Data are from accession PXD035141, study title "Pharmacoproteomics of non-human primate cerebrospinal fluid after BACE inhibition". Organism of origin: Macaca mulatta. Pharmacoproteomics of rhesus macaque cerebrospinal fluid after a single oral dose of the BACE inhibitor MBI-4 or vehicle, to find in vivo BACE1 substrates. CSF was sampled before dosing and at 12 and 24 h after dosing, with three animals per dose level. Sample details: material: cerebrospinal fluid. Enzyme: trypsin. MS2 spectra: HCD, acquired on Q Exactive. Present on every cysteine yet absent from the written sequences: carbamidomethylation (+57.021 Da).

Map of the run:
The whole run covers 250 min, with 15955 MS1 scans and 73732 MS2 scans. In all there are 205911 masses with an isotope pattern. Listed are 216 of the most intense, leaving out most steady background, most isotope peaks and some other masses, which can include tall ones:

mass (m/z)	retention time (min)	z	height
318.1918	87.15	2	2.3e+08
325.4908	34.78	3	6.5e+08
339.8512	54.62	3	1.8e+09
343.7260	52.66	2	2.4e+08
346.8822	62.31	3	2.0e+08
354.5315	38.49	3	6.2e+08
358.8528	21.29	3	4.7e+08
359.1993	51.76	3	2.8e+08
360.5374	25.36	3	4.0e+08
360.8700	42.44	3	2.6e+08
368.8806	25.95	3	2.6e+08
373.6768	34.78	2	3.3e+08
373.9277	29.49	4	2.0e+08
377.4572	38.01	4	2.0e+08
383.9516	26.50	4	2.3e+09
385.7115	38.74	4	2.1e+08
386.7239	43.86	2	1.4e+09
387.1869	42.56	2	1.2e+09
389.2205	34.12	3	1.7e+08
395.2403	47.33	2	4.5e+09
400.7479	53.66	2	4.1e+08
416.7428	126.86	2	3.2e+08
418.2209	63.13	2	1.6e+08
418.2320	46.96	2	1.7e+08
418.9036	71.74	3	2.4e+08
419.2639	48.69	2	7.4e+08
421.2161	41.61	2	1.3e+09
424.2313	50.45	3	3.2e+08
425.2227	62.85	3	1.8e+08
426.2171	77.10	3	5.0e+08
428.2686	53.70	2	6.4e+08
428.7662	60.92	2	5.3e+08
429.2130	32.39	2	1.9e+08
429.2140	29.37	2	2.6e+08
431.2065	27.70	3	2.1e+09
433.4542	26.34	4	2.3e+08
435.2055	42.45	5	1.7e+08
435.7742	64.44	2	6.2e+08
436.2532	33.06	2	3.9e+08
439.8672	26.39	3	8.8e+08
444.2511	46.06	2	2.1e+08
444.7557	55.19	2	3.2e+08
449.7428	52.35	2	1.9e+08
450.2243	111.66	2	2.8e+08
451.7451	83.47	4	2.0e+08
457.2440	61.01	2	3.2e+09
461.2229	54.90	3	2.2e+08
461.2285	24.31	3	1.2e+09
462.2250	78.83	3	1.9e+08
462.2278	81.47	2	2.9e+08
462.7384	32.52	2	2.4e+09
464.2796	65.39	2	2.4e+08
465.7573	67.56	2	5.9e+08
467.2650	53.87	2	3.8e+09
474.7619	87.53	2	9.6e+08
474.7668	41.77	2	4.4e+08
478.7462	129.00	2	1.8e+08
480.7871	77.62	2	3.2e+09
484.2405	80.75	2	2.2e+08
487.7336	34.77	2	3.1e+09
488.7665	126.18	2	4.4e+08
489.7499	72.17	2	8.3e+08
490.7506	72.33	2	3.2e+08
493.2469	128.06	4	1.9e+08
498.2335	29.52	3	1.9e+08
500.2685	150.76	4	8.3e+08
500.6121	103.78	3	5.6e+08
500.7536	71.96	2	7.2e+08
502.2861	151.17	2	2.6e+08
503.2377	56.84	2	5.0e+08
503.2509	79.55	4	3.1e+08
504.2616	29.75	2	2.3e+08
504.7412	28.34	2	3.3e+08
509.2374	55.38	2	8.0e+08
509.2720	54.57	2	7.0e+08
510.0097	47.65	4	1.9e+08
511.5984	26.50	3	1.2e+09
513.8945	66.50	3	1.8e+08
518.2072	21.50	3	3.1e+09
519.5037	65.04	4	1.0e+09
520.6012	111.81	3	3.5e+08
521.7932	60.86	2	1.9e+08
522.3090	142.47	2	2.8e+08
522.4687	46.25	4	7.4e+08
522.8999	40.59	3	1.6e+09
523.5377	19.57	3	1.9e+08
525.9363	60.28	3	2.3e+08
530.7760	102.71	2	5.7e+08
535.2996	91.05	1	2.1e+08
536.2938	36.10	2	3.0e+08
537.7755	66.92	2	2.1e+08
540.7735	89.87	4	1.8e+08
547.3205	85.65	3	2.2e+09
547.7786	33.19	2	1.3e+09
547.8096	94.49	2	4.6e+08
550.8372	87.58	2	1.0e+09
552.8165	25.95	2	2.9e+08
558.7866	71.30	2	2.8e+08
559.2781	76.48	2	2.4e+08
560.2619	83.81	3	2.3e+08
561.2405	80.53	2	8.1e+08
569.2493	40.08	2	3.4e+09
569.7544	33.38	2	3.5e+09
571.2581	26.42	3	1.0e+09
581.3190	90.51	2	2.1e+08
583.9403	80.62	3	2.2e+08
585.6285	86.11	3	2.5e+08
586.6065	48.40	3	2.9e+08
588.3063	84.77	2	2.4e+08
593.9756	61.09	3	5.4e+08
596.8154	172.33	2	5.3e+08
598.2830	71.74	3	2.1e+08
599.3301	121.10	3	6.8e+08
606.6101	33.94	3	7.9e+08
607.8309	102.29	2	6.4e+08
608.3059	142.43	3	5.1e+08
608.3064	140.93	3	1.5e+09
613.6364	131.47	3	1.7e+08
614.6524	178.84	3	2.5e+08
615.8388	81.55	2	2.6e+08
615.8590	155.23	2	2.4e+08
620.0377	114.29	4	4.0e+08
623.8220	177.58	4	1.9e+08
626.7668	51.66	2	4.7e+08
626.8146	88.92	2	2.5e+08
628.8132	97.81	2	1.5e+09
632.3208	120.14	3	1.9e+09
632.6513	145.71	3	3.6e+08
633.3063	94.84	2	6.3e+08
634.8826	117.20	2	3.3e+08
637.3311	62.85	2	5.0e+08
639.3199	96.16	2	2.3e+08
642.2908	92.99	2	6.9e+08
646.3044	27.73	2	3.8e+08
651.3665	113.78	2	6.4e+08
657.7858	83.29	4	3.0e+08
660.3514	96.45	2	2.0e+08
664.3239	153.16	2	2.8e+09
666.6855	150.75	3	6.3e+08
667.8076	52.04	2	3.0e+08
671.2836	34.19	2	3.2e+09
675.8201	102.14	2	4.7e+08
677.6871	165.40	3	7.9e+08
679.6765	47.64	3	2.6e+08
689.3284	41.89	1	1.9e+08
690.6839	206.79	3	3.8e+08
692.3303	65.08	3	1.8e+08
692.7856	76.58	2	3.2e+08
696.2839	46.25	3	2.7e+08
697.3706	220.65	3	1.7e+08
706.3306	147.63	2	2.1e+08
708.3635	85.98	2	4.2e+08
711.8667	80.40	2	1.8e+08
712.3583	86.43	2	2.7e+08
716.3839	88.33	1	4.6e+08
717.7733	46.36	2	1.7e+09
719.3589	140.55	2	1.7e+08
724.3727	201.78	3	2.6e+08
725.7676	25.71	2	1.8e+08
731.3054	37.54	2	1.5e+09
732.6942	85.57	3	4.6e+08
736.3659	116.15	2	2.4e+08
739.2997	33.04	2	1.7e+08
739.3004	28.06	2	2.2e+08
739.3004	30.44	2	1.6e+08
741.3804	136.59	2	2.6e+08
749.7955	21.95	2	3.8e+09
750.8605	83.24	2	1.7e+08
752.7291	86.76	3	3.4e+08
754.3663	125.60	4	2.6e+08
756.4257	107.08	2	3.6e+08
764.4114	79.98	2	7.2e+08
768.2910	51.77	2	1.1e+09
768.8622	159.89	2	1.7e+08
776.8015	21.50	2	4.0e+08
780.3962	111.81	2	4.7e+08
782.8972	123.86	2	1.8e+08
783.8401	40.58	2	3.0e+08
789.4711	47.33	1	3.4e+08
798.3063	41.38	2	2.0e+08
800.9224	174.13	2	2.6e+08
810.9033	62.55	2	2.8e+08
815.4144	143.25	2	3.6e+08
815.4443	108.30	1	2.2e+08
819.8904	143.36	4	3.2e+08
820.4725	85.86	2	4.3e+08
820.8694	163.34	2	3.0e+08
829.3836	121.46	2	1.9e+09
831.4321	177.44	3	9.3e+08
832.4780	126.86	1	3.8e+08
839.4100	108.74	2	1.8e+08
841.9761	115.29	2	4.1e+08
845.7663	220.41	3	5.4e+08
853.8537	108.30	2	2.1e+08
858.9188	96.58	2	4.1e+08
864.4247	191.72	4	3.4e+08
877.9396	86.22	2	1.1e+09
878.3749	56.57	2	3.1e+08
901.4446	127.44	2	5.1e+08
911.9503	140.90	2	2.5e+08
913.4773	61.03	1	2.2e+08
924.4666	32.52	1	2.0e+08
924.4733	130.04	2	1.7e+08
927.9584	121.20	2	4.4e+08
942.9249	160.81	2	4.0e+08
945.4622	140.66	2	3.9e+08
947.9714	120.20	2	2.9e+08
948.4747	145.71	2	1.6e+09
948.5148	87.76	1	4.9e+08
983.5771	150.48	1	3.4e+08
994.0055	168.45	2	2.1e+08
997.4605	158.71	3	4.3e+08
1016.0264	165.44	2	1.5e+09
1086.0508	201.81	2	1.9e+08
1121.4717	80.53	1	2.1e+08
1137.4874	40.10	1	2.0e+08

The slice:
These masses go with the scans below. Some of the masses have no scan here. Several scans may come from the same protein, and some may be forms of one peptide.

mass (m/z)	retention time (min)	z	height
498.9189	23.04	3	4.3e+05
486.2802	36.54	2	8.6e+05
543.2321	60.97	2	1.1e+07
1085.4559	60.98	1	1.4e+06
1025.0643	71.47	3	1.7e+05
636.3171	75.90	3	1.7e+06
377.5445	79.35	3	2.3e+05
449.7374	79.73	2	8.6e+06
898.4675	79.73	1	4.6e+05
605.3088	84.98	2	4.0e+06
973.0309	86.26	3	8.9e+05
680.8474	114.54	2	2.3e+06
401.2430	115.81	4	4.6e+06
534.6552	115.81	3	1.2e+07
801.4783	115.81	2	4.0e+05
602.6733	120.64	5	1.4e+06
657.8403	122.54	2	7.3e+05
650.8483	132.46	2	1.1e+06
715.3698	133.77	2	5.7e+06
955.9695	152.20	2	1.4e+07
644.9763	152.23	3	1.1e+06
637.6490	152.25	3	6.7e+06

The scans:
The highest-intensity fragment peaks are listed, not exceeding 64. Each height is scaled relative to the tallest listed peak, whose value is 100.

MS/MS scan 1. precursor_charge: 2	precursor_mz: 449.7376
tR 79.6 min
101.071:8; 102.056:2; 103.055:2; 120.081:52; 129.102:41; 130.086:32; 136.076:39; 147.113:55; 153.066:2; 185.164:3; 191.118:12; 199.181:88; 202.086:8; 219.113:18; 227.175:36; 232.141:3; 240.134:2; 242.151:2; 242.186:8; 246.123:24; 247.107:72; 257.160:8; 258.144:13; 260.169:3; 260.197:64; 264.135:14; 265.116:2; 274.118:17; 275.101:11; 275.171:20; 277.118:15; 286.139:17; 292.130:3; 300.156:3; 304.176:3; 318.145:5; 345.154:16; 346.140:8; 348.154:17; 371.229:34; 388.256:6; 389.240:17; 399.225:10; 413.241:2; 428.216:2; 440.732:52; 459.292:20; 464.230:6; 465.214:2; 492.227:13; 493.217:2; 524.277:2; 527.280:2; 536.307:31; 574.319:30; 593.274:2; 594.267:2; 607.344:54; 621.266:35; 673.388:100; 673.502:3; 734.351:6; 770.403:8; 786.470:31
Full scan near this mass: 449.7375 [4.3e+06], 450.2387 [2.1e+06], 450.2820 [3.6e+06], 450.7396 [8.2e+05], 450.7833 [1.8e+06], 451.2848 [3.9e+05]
Assignment: QYAFELK, probability 0.99
Protein: Complement component C9 (C9, F7GRY2)
Fragment matches:
  147.11 y1
  260.20 y2
  389.24 y3
  536.31 y4
  607.34 y5
  304.18 y5++
  770.40 y6
  292.13 b2
  129.10 y1-H2O
  130.09 y1-NH3
  242.19 y2-H2O
  371.23 y3-H2O
  274.12 b2-H2O
  275.10 b2-NH3
  345.15 b3-H2O
  346.14 b3-NH3
  492.23 b4-H2O
  621.27 b5-H2O
  734.35 b6-H2O
  101.07 a1
  264.14 a2
  440.73 precursor-H2O++
  191.12 int. AF-CO
  219.11 int. AF
  277.12 int. FE
  348.15 int. AFE
  102.06 E immonium
  120.08 F immonium
  136.08 Y immonium

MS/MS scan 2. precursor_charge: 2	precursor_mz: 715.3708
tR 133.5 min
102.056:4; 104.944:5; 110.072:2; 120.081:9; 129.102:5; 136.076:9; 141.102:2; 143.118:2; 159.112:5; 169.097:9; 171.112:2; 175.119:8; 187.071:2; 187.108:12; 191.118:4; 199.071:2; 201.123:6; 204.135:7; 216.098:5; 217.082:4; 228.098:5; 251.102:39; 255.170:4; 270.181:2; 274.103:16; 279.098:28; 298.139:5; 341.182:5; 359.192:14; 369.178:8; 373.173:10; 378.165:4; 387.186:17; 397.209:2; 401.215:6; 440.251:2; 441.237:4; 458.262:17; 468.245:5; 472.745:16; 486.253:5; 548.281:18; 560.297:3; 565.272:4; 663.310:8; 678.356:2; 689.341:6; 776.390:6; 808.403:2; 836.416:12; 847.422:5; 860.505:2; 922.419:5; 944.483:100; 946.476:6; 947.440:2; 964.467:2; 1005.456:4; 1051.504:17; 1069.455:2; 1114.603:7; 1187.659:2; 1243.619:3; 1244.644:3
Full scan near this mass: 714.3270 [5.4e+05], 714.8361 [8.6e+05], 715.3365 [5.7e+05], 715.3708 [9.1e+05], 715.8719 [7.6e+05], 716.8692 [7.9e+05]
Assignment: VSEGLPALDFPRE, probability 0.99
Protein: Complement component C9 (C9, F7GRY2)
Fragment matches:
  401.22 y3
  548.28 y4
  663.31 y5
  776.39 y6
  847.42 y7
  944.48 y8
  472.75 y8++
  1114.60 y10
  1243.62 y11
  187.11 b2
  373.17 b4
  486.25 b5
  169.10 b2-H2O
  298.14 b3-H2O
  468.25 b5-H2O
  159.11 a2
  458.26 a5
  143.12 int. GL-CO
  171.11 int. GL
  187.07 int. EG
  199.07 int. SE-H2O
  217.08 int. SE
  274.10 int. SEG
  387.19 int. SEGL
  397.21 int. EGLP
  102.06 E immonium
  120.08 F immonium

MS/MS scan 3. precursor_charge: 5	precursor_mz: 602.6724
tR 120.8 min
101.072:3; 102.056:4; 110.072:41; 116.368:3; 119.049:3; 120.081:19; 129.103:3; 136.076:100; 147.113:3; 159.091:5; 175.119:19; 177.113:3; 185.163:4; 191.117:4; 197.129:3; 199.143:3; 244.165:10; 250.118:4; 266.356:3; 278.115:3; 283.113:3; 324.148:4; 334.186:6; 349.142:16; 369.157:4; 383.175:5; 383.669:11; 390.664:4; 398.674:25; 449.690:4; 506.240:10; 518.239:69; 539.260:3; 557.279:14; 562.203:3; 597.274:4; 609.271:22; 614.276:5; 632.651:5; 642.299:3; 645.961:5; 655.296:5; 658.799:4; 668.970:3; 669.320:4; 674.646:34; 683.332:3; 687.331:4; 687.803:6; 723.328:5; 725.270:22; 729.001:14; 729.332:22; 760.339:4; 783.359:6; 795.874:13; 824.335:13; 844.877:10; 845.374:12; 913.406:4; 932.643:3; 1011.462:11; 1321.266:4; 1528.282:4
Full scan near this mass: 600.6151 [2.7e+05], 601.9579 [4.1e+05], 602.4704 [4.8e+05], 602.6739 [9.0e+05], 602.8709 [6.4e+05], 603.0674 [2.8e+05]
Assignment: NYHM(ox)YVYPVHWQFSELDQHPMDR picked at isotope +1, probability 0.99
Protein: SPARC-like protein 1 (SPARCL1, A0A5F7ZW39)
Fragment matches:
  175.12 y1
  518.24 y4
  655.30 y5
  783.36 y6
  449.69 y7++
  1011.46 y8
  506.24 y8++
  614.28 y10++
  687.80 y11++
  844.88 y13++
  913.41 y14++
  609.27 y14+++
  642.30 y15+++
  674.65 y16+++
  729.00 y17+++
  278.12 b2
  562.20 b4
  725.27 b5
  824.34 b6
  383.18 y6-H2O++
  383.67 y6-NH3++
  760.34 b6-CH4SO
  250.12 a2
  197.13 int. PV
  334.19 int. PVH
  101.07 Q immonium
  102.06 E immonium
  110.07 H immonium
  120.08 F immonium
  136.08 Y immonium
  159.09 W immonium
  729.33 y17+++ isotope
  845.37 y13++ isotope

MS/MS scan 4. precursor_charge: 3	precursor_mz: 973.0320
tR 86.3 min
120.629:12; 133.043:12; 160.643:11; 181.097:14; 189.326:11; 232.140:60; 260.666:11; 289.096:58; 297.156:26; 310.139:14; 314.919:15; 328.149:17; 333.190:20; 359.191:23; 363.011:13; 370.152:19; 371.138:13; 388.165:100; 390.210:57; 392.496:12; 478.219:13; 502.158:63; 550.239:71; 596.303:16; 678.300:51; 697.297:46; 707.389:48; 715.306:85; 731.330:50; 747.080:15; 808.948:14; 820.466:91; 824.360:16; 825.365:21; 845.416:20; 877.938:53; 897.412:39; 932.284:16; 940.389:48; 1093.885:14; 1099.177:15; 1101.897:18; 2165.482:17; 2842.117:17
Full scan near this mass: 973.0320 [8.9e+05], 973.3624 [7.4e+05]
Assignment: QCVPTEPCEDAEDDCGNDFQCGTGR, probability 0.90
Protein: Complement component C9 (C9, F7GRY2)
Fragment matches:
  232.14 y2
  333.19 y3
  390.21 y4
  550.24 y5
  678.30 y6
  825.37 y7
  940.39 y8
  1101.90 y19++
  289.10 b2
  388.17 b3
  715.31 b6
  370.15 b3-H2O
  371.14 b3-NH3
  697.30 b6-H2O
  310.14 int. PTE-H2O
  328.15 int. PTE
  502.16 int. PCED
  133.04 C(cam) immonium

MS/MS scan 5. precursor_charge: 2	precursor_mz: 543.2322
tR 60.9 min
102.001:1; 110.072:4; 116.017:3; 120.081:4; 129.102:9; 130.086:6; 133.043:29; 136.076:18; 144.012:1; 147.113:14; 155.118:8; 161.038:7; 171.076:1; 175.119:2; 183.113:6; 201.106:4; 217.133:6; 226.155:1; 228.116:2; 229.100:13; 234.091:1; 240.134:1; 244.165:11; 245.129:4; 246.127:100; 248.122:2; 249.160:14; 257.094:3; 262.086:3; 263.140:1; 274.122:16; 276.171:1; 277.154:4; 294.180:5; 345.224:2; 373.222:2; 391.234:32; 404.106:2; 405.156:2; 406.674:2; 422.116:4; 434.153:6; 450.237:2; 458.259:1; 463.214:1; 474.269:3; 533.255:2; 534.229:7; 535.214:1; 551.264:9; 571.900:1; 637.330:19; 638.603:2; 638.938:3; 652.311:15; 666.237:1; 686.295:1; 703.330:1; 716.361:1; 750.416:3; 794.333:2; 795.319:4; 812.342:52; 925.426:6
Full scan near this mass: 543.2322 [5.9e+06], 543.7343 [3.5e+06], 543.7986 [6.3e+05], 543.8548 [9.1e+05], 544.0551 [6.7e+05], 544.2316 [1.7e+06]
Assignment: CLCTCPFK, probability 0.99
Protein: Complement component C9 (C9, F7GRY2)
Fragment matches:
  147.11 y1
  294.18 y2
  391.23 y3
  551.26 y4
  652.31 y5
  812.34 y6
  406.67 y6++
  925.43 y7
  463.21 y7++
  274.12 b2
  434.15 b3
  129.10 y1-H2O
  130.09 y1-NH3
  276.17 y2-H2O
  277.15 y2-NH3
  373.22 y3-H2O
  533.26 y4-H2O
  794.33 y6-H2O
  795.32 y6-NH3
  133.04 a1
  246.13 a2
  534.23 precursor-H2O++
  217.13 int. PF-CO
  234.09 int. CT-CO
  245.13 int. PF
  262.09 int. CT
  404.11 int. CTC-H2O
  405.16 int. CPF
  422.12 int. CTC
  120.08 F immonium

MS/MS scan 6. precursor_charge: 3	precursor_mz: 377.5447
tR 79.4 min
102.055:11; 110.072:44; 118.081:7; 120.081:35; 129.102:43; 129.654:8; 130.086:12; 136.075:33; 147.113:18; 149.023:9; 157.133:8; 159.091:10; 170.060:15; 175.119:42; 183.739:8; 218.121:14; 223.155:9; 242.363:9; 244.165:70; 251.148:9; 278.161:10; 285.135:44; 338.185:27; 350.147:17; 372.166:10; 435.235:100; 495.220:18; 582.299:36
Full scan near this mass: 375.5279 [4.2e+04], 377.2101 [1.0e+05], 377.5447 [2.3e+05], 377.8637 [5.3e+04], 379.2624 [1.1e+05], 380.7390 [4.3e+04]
Assignment: FHSPLLPYR picked at isotope +1, probability 0.99
Protein: Golgi associated kinase 1A (KRBOX1, A0A1D5R1G7)
Fragment matches:
  175.12 y1
  338.19 y2
  435.24 y3
  218.12 y3++
  285.14 b2
  372.17 b3
  582.30 b5
  110.07 H immonium
  120.08 F immonium
  136.08 Y immonium

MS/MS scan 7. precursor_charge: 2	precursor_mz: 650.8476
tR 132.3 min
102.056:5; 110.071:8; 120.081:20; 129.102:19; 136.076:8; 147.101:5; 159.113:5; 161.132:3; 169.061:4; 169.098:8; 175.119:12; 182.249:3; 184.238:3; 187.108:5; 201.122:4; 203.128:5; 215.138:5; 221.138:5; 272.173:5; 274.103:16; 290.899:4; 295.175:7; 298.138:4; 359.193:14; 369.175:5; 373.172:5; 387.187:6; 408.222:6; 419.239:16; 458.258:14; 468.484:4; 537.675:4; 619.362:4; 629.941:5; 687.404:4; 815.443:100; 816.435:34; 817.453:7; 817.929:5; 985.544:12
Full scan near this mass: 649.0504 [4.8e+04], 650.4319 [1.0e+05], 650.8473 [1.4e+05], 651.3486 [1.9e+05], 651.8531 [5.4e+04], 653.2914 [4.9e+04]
Relative to scan 2, this peptide measures about 129.05 Da lighter. The peaks in common include scan 2's b2 and b4. Moved by the same mass, divided by the ion's charge: that scan's y3 to 272.17 (y2 here), y4 to 419.24 (y3 here), y8 to 815.44 (y7 here), y8++ to 408.22 (y7++ here), y10 to 985.54 (y9 here).
Assignment: VSEGLPALDFPR, probability 0.99
Protein: Complement component C9 (C9, F7GRY2)
Fragment matches:
  175.12 y1
  272.17 y2
  419.24 y3
  815.44 y7
  408.22 y7++
  985.54 y9
  187.11 b2
  373.17 b4
  169.10 b2-H2O
  298.14 b3-H2O
  159.11 a2
  274.10 int. SEG
  387.19 int. SEGL
  102.06 E immonium
  120.08 F immonium

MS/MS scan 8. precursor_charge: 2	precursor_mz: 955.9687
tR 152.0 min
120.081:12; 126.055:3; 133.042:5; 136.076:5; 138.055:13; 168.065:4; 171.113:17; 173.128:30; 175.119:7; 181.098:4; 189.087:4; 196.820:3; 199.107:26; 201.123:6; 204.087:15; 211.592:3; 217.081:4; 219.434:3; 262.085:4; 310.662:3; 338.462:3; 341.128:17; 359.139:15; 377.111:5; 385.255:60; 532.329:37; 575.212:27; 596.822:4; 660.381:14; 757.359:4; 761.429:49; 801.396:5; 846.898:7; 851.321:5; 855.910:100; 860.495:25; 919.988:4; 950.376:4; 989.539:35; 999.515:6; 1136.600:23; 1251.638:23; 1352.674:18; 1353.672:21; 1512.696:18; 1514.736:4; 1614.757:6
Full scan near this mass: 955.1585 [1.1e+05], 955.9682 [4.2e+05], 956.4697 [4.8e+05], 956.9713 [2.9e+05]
Assignment: SIPTCTDFEVTQFPLR, probability 0.99
Protein: SPARC-like protein 1 (SPARCL1, A0A5F7ZW39)
Fragment matches:
  175.12 y1
  385.26 y3
  532.33 y4
  660.38 y5
  761.43 y6
  860.50 y7
  989.54 y8
  1136.60 y9
  1251.64 y10
  1352.67 y11
  1512.70 y12
  855.91 y14++
  201.12 b2
  846.90 y14-H2O++
  173.13 a2
  171.11 int. PT-CO
  181.10 int. PT-H2O
  189.09 int. TD-CO
  199.11 int. PT
  217.08 int. TD
  262.09 int. TC
  341.13 int. PTC-H2O
  359.14 int. PTC
  377.11 int. CTD
  575.21 int. PTCTD
  120.08 F immonium
  133.04 C(cam) immonium
  1353.67 y11 isotope

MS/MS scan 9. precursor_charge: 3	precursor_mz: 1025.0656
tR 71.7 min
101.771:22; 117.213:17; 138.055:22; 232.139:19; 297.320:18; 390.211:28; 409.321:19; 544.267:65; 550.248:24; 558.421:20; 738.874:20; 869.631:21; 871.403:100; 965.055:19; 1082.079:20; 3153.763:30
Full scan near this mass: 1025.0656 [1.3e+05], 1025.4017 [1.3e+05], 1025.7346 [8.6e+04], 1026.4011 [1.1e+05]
Compared with scan 4, this peptide measures about 156.10 Da heavier. Shared peaks include that scan's y2, y4 and y5. Moved by the same mass: scan 4's b3 to 544.27 (b4 here), b6 to 871.40 (b7 here).
Assignment: RQCVPTEPCEDAEDDCGNDFQCGTGR, probability 0.60
Protein: Complement component C9 (C9, F7GRY2), if the peptide is right
Fragment matches:
  232.14 y2
  390.21 y4
  550.25 y5
  544.27 b4
  871.40 b7

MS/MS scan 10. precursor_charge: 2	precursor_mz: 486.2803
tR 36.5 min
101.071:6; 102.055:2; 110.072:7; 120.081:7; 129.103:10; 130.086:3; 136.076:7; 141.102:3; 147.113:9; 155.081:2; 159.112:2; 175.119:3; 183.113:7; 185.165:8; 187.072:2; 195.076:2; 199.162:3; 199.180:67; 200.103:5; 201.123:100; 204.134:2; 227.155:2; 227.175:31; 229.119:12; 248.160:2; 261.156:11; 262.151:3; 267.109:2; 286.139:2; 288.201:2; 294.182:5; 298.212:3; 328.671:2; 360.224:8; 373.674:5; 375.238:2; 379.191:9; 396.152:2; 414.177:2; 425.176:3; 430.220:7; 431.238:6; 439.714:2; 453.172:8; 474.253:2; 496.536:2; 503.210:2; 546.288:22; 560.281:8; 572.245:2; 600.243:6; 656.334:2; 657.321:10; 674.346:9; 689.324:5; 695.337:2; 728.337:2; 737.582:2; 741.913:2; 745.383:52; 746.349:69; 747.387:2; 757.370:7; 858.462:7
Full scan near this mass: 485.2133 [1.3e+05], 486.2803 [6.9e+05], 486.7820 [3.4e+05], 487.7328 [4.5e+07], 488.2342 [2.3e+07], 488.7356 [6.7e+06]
Assignment: LLAQGEVGGK, probability 0.99
Protein: Golgi associated kinase 1A (KRBOX1, A0A1D5R1G7)
Fragment matches:
  147.11 y1
  204.13 y2
  261.16 y3
  360.22 y4
  546.29 y6
  674.35 y7
  745.38 y8
  858.46 y9
  227.18 b2
  298.21 b3
  129.10 y1-H2O
  130.09 y1-NH3
  656.33 y7-H2O
  657.32 y7-NH3
  328.67 y7-H2O++
  199.18 a2
  286.14 int. GEV
  101.07 Q immonium
  102.06 E immonium

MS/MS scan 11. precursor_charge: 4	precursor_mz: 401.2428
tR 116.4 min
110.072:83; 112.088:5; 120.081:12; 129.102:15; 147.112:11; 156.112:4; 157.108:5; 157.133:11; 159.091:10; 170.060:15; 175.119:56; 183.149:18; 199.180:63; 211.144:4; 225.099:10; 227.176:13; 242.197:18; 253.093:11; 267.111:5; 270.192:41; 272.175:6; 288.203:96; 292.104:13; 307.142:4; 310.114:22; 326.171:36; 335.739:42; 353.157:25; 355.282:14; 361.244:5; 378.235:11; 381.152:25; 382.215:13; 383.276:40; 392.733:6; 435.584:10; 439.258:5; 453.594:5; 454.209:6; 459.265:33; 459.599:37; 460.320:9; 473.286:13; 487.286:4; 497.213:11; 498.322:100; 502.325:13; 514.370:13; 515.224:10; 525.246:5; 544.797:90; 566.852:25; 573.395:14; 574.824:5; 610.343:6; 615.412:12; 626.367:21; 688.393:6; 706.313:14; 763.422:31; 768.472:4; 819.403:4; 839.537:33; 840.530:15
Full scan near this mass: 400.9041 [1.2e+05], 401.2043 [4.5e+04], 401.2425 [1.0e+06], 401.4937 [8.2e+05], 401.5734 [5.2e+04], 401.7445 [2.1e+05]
Assignment: RLLAGDHPIDLLLR, probability 0.99
Protein: SPARC-like protein 1 (SPARCL1, A0A5F7ZW39)
Fragment matches:
  175.12 y1
  288.20 y2
  514.37 y4
  839.54 y7
  574.82 y10++
  610.34 y11++
  270.19 b2
  383.28 b3
  626.37 b6
  763.42 b7
  382.22 b7++
  487.29 b9++
  544.80 b10++
  157.11 y1-H2O
  242.20 a2
  355.28 a3
  183.15 int. PI-CO
  199.18 int. LL-CO
  211.14 int. PI
  225.10 int. DH-CO
  227.18 int. LL
  253.09 int. DH
  310.11 int. GDH
  326.17 int. PID
  381.15 int. AGDH
  439.26 int. PIDL
  110.07 H immonium
  112.09 R-NH3 immonium

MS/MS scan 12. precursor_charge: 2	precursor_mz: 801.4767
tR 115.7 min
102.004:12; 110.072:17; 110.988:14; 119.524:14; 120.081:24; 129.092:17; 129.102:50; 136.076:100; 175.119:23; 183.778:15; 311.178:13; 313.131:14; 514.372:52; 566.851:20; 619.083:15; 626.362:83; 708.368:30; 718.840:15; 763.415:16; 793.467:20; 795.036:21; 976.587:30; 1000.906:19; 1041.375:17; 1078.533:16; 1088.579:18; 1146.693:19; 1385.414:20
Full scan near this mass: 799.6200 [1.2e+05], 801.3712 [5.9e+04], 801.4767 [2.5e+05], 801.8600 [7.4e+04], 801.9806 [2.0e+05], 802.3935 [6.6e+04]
Same neutral mass as scan 11, at another charge. Recurring here: scan 11's b6, b7, y1 and y4.
Assignment: RLLAGDHPIDLLLR, probability 0.90
Protein: SPARC-like protein 1 (SPARCL1, A0A5F7ZW39)
Fragment matches:
  175.12 y1
  514.37 y4
  976.59 y8
  626.36 b6
  763.42 b7
  1088.58 b10
  110.07 H immonium

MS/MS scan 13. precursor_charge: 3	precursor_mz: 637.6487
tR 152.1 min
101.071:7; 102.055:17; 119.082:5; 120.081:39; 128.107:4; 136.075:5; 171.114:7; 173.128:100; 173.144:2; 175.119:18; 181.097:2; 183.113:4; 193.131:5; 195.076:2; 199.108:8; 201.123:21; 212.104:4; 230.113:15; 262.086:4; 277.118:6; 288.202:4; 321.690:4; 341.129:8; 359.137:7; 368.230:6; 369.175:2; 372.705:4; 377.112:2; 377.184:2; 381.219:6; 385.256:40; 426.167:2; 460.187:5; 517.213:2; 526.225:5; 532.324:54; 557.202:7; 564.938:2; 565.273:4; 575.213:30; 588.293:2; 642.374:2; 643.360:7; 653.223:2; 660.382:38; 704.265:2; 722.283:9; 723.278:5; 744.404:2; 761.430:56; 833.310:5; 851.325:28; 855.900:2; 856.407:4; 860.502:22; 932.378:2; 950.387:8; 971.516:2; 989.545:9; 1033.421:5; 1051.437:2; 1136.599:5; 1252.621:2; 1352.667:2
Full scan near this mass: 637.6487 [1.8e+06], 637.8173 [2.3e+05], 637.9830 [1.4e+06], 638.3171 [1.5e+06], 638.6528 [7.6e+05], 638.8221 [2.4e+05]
The same neutral mass as scan 8, in a different charge state and at about the same time. Recurring here: that scan's y1, y3, y4, y5, y6, y7, y8 and y9.
Assignment: SIPTCTDFEVTQFPLR, probability 0.99
Protein: SPARC-like protein 1 (SPARCL1, A0A5F7ZW39)
Fragment matches:
  175.12 y1
  288.20 y2
  385.26 y3
  193.13 y3++
  532.32 y4
  660.38 y5
  761.43 y6
  381.22 y6++
  860.50 y7
  989.55 y8
  1136.60 y9
  201.12 b2
  1051.44 b9
  368.23 y3-NH3
  643.36 y5-NH3
  744.40 y6-NH3
  372.71 y6-NH3++
  183.11 b2-H2O
  1033.42 b9-H2O
  173.13 a2
  171.11 int. PT-CO
  181.10 int. PT-H2O
  199.11 int. PT
  212.10 int. TQ-H2O
  230.11 int. TQ
  262.09 int. TC
  277.12 int. FE
  341.13 int. PTC-H2O
  359.14 int. PTC
  377.11 int. CTD
  377.18 int. TQF
  460.19 int. PTCT
  575.21 int. PTCTD
  722.28 int. PTCTDF
  101.07 Q immonium
  102.06 E immonium
  120.08 F immonium

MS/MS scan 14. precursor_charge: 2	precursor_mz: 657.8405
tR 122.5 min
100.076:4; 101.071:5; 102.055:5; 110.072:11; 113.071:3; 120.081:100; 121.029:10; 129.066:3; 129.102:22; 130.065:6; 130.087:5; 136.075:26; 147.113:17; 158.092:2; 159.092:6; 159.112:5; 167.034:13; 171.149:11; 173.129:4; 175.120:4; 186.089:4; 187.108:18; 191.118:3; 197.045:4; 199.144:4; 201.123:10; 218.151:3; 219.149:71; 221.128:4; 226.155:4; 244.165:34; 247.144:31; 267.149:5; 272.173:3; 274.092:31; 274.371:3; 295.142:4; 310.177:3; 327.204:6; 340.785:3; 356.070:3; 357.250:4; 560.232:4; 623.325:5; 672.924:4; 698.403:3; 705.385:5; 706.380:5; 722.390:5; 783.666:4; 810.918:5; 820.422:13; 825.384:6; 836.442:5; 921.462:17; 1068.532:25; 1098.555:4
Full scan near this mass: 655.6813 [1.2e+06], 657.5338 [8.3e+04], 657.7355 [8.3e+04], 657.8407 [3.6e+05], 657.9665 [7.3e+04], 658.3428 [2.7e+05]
Assignment: VFFTDYGQIPK, probability 0.99
Protein: Prolow-density lipoprotein receptor-related protein 1 (EGK_03827, G7N7F0)
Fragment matches:
  147.11 y1
  244.17 y2
  357.25 y3
  705.39 y6
  820.42 y7
  921.46 y8
  1068.53 y9
  247.14 b2
  129.10 y1-H2O
  130.09 y1-NH3
  226.16 y2-H2O
  219.15 a2
  158.09 int. GQ-CO
  186.09 int. GQ
  267.15 int. FF-CO
  295.14 int. FF
  101.07 Q immonium
  120.08 F immonium
  136.08 Y immonium

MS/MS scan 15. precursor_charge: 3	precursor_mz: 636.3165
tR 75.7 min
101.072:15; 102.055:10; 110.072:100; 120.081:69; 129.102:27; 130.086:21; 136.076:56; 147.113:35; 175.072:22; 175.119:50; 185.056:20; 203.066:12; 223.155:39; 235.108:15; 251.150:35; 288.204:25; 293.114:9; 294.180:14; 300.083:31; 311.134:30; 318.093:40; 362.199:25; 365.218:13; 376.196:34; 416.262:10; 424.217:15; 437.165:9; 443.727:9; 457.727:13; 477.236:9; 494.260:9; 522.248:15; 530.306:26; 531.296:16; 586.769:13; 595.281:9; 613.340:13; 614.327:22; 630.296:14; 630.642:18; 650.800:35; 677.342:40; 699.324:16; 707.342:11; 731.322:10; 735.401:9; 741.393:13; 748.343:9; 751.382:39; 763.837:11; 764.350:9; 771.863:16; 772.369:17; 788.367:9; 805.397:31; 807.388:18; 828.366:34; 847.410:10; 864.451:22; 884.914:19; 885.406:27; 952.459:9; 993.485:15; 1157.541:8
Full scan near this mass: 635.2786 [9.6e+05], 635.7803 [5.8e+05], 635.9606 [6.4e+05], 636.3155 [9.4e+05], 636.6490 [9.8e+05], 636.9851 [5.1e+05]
Assignment: NLRTEHYEEQIEAFK, probability 0.99
Protein: Complement component C9 (C9, F7GRY2)
Fragment matches:
  147.11 y1
  294.18 y2
  365.22 y3
  494.26 y4
  735.40 y6
  864.45 y7
  993.49 y8
  614.33 b5
  751.38 b6
  376.20 b6++
  457.73 b7++
  522.25 b8++
  586.77 b9++
  650.80 b10++
  707.34 b11++
  771.86 b12++
  807.39 b13++
  129.10 y1-H2O
  130.09 y1-NH3
  477.24 y4-NH3
  847.41 y7-NH3
  424.22 y7-NH3++
  630.64 precursor-NH3+++
  293.11 int. YE
  101.07 Q immonium
  102.06 E immonium
  110.07 H immonium
  120.08 F immonium
  136.08 Y immonium
  772.37 b12++ isotope
Probable co-eluting peptide: DSDFQM(ox)NQLR (2+), giving y1 175.12, b2 203.07, y2 288.20, b3 318.09, y3 416.26, y4 530.31, y5 677.34, y6 805.40, y7 952.46

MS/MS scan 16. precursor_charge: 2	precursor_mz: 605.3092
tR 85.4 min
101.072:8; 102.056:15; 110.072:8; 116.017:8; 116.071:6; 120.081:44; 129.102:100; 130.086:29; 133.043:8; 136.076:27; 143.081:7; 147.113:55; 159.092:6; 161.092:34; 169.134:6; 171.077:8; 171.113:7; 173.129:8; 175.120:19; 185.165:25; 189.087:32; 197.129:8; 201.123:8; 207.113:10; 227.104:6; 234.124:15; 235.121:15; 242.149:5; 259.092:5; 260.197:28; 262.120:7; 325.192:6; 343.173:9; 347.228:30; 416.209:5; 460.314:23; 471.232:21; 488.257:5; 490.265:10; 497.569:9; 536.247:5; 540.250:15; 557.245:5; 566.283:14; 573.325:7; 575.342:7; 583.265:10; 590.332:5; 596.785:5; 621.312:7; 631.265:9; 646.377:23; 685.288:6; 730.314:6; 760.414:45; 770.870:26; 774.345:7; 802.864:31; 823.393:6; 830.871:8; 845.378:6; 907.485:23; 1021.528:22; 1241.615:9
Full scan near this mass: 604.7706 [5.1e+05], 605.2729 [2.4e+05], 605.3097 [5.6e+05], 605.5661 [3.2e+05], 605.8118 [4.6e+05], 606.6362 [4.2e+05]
Assignment: TSNFNADISLK, probability 0.99
Protein: Complement component C9 (C9, F7GRY2)
Fragment matches:
  147.11 y1
  260.20 y2
  347.23 y3
  460.31 y4
  575.34 y5
  646.38 y6
  760.41 y7
  907.49 y8
  1021.53 y9
  189.09 b2
  129.10 y1-H2O
  130.09 y1-NH3
  171.08 b2-H2O
  845.38 b8-H2O
  161.09 a2
  596.79 precursor-NH3++
  173.13 int. IS-CO
  201.12 int. IS
  234.12 int. NF-CO
  262.12 int. NF
  120.08 F immonium

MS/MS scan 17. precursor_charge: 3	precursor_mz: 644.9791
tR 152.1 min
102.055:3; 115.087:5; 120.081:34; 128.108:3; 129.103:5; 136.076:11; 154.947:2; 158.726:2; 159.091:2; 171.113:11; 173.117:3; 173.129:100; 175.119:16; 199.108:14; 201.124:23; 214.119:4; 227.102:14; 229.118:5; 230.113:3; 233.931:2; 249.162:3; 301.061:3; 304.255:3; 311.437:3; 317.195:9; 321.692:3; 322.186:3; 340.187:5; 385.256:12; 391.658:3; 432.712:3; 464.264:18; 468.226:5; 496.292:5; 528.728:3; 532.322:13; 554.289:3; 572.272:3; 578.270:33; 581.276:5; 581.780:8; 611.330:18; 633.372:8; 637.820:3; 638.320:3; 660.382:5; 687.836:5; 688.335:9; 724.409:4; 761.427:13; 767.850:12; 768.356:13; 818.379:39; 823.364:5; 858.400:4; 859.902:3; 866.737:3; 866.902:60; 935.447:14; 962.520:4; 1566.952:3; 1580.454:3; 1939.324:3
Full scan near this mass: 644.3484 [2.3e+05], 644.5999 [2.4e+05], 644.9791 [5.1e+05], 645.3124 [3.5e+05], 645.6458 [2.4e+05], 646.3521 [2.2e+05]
Relative to scan 13, this peptide measures about 21.99 Da heavier. Shared peaks include that scan's b2, y1, y3, y4, y5 and y6.
Assignment: SIPTCTDFEVTQFPLR with a sodium ion in place of a proton (+21.982 Da); the site is not settled, probability 0.90
Protein: SPARC-like protein 1 (SPARCL1, A0A5F7ZW39)
Fragment matches:
  175.12 y1
  385.26 y3
  532.32 y4
  660.38 y5
  761.43 y6
  687.84 y11++
  767.85 y12++
  818.38 y13++
  866.90 y14++
  578.27 y14+++
  201.12 b2
  322.19 y5-NH3++
  858.40 y14-NH3++
  173.13 a2
  171.11 int. PT-CO
  199.11 int. PT
  229.12 int. EV
  230.11 int. TQ
  102.06 E immonium
  120.08 F immonium
  768.36 y12++ isotope

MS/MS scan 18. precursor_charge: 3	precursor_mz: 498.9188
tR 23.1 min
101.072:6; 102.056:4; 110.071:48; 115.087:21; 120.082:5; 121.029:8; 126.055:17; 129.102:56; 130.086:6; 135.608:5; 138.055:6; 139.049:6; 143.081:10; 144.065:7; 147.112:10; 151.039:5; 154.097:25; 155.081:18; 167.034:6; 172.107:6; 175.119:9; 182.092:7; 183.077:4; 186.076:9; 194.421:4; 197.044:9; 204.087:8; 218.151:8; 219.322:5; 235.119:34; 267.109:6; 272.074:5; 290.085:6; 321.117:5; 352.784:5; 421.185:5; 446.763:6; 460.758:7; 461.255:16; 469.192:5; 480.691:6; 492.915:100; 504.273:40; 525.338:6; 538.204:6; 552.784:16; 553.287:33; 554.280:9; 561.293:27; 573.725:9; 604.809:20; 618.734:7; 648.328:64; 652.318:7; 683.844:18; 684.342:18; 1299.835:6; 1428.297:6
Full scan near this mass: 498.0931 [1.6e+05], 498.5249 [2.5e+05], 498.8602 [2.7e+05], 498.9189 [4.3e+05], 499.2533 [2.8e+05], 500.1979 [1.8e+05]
Assignment: QASSNSLRGQGSFR, probability 0.99
Protein: Complement component C9 (C9, F7GRY2)
Fragment matches:
  175.12 y1
  460.76 y8++
  504.27 y9++
  561.29 y10++
  604.81 y11++
  648.33 y12++
  683.84 y13++
  552.78 y10-NH3++
  182.09 b2-H2O
  183.08 b2-NH3
  101.07 a1
  172.11 a2
  492.92 precursor-H2O+++
  120.08 F immonium
  684.34 y13++ isotope

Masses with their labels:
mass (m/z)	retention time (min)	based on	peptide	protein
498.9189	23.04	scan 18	QASSNSLRGQGSFR	Complement component C9 (F7GRY2)
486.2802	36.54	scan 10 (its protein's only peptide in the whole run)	LLAQGEVGGK	KRBOX1 (rests on one peptide)
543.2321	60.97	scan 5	CLCTCPFK	Complement component C9 (F7GRY2)
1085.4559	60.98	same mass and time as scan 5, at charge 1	CLCTCPFK	Complement component C9 (F7GRY2)
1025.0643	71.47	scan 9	RQCVPTEPCEDAEDDCGNDFQCGTGR (uncertain)	Complement component C9 (F7GRY2), if the peptide is right
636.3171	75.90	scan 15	NLRTEHYEEQIEAFK	Complement component C9 (F7GRY2)
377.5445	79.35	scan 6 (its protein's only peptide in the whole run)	FHSPLLPYR picked at isotope +1	KRBOX1 (rests on one peptide)
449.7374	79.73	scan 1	QYAFELK	Complement component C9 (F7GRY2)
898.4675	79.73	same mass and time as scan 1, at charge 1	QYAFELK	Complement component C9 (F7GRY2)
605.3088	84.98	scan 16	TSNFNADISLK	Complement component C9 (F7GRY2)
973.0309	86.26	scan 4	QCVPTEPCEDAEDDCGNDFQCGTGR	Complement component C9 (F7GRY2)
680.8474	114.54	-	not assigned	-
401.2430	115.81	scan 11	RLLAGDHPIDLLLR	SPARCL1
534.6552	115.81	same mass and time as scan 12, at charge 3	RLLAGDHPIDLLLR	SPARCL1
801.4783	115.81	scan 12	RLLAGDHPIDLLLR	SPARCL1
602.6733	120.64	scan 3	NYHM(ox)YVYPVHWQFSELDQHPMDR picked at isotope +1	SPARCL1
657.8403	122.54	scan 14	VFFTDYGQIPK	Prolow-density lipoprotein receptor-related protein 1 (G7N7F0)
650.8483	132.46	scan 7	VSEGLPALDFPR	Complement component C9 (F7GRY2)
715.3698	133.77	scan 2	VSEGLPALDFPRE	Complement component C9 (F7GRY2)
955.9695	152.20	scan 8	SIPTCTDFEVTQFPLR	SPARCL1
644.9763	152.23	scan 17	SIPTCTDFEVTQFPLR + a sodium ion in place of a proton (+21.982 Da) (site open)	SPARCL1
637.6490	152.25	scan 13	SIPTCTDFEVTQFPLR	SPARCL1

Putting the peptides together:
- Scans 1, 2, 4, 5, 7, 15, 16 and 18: 8 peptides of Complement component C9 (C9, F7GRY2). These scans cover residues 87-111, 211-225, 232-242, 260-273, 437-443, 528-535 and 548-560 of its 561 residues. Scan 9 may belong here too.
- Scans 3, 8, 11, 12, 13 and 17: 3 peptides of SPARC-like protein 1 (SPARCL1, A0A5F7ZW39). These scans cover residues 513-528, 568-581 and 586-608 of its 666 residues.
- Scans 6 and 10: 2 peptides of Golgi associated kinase 1A (KRBOX1, A0A1D5R1G7). These scans cover residues 271-280 and 351-359 of its 575 residues.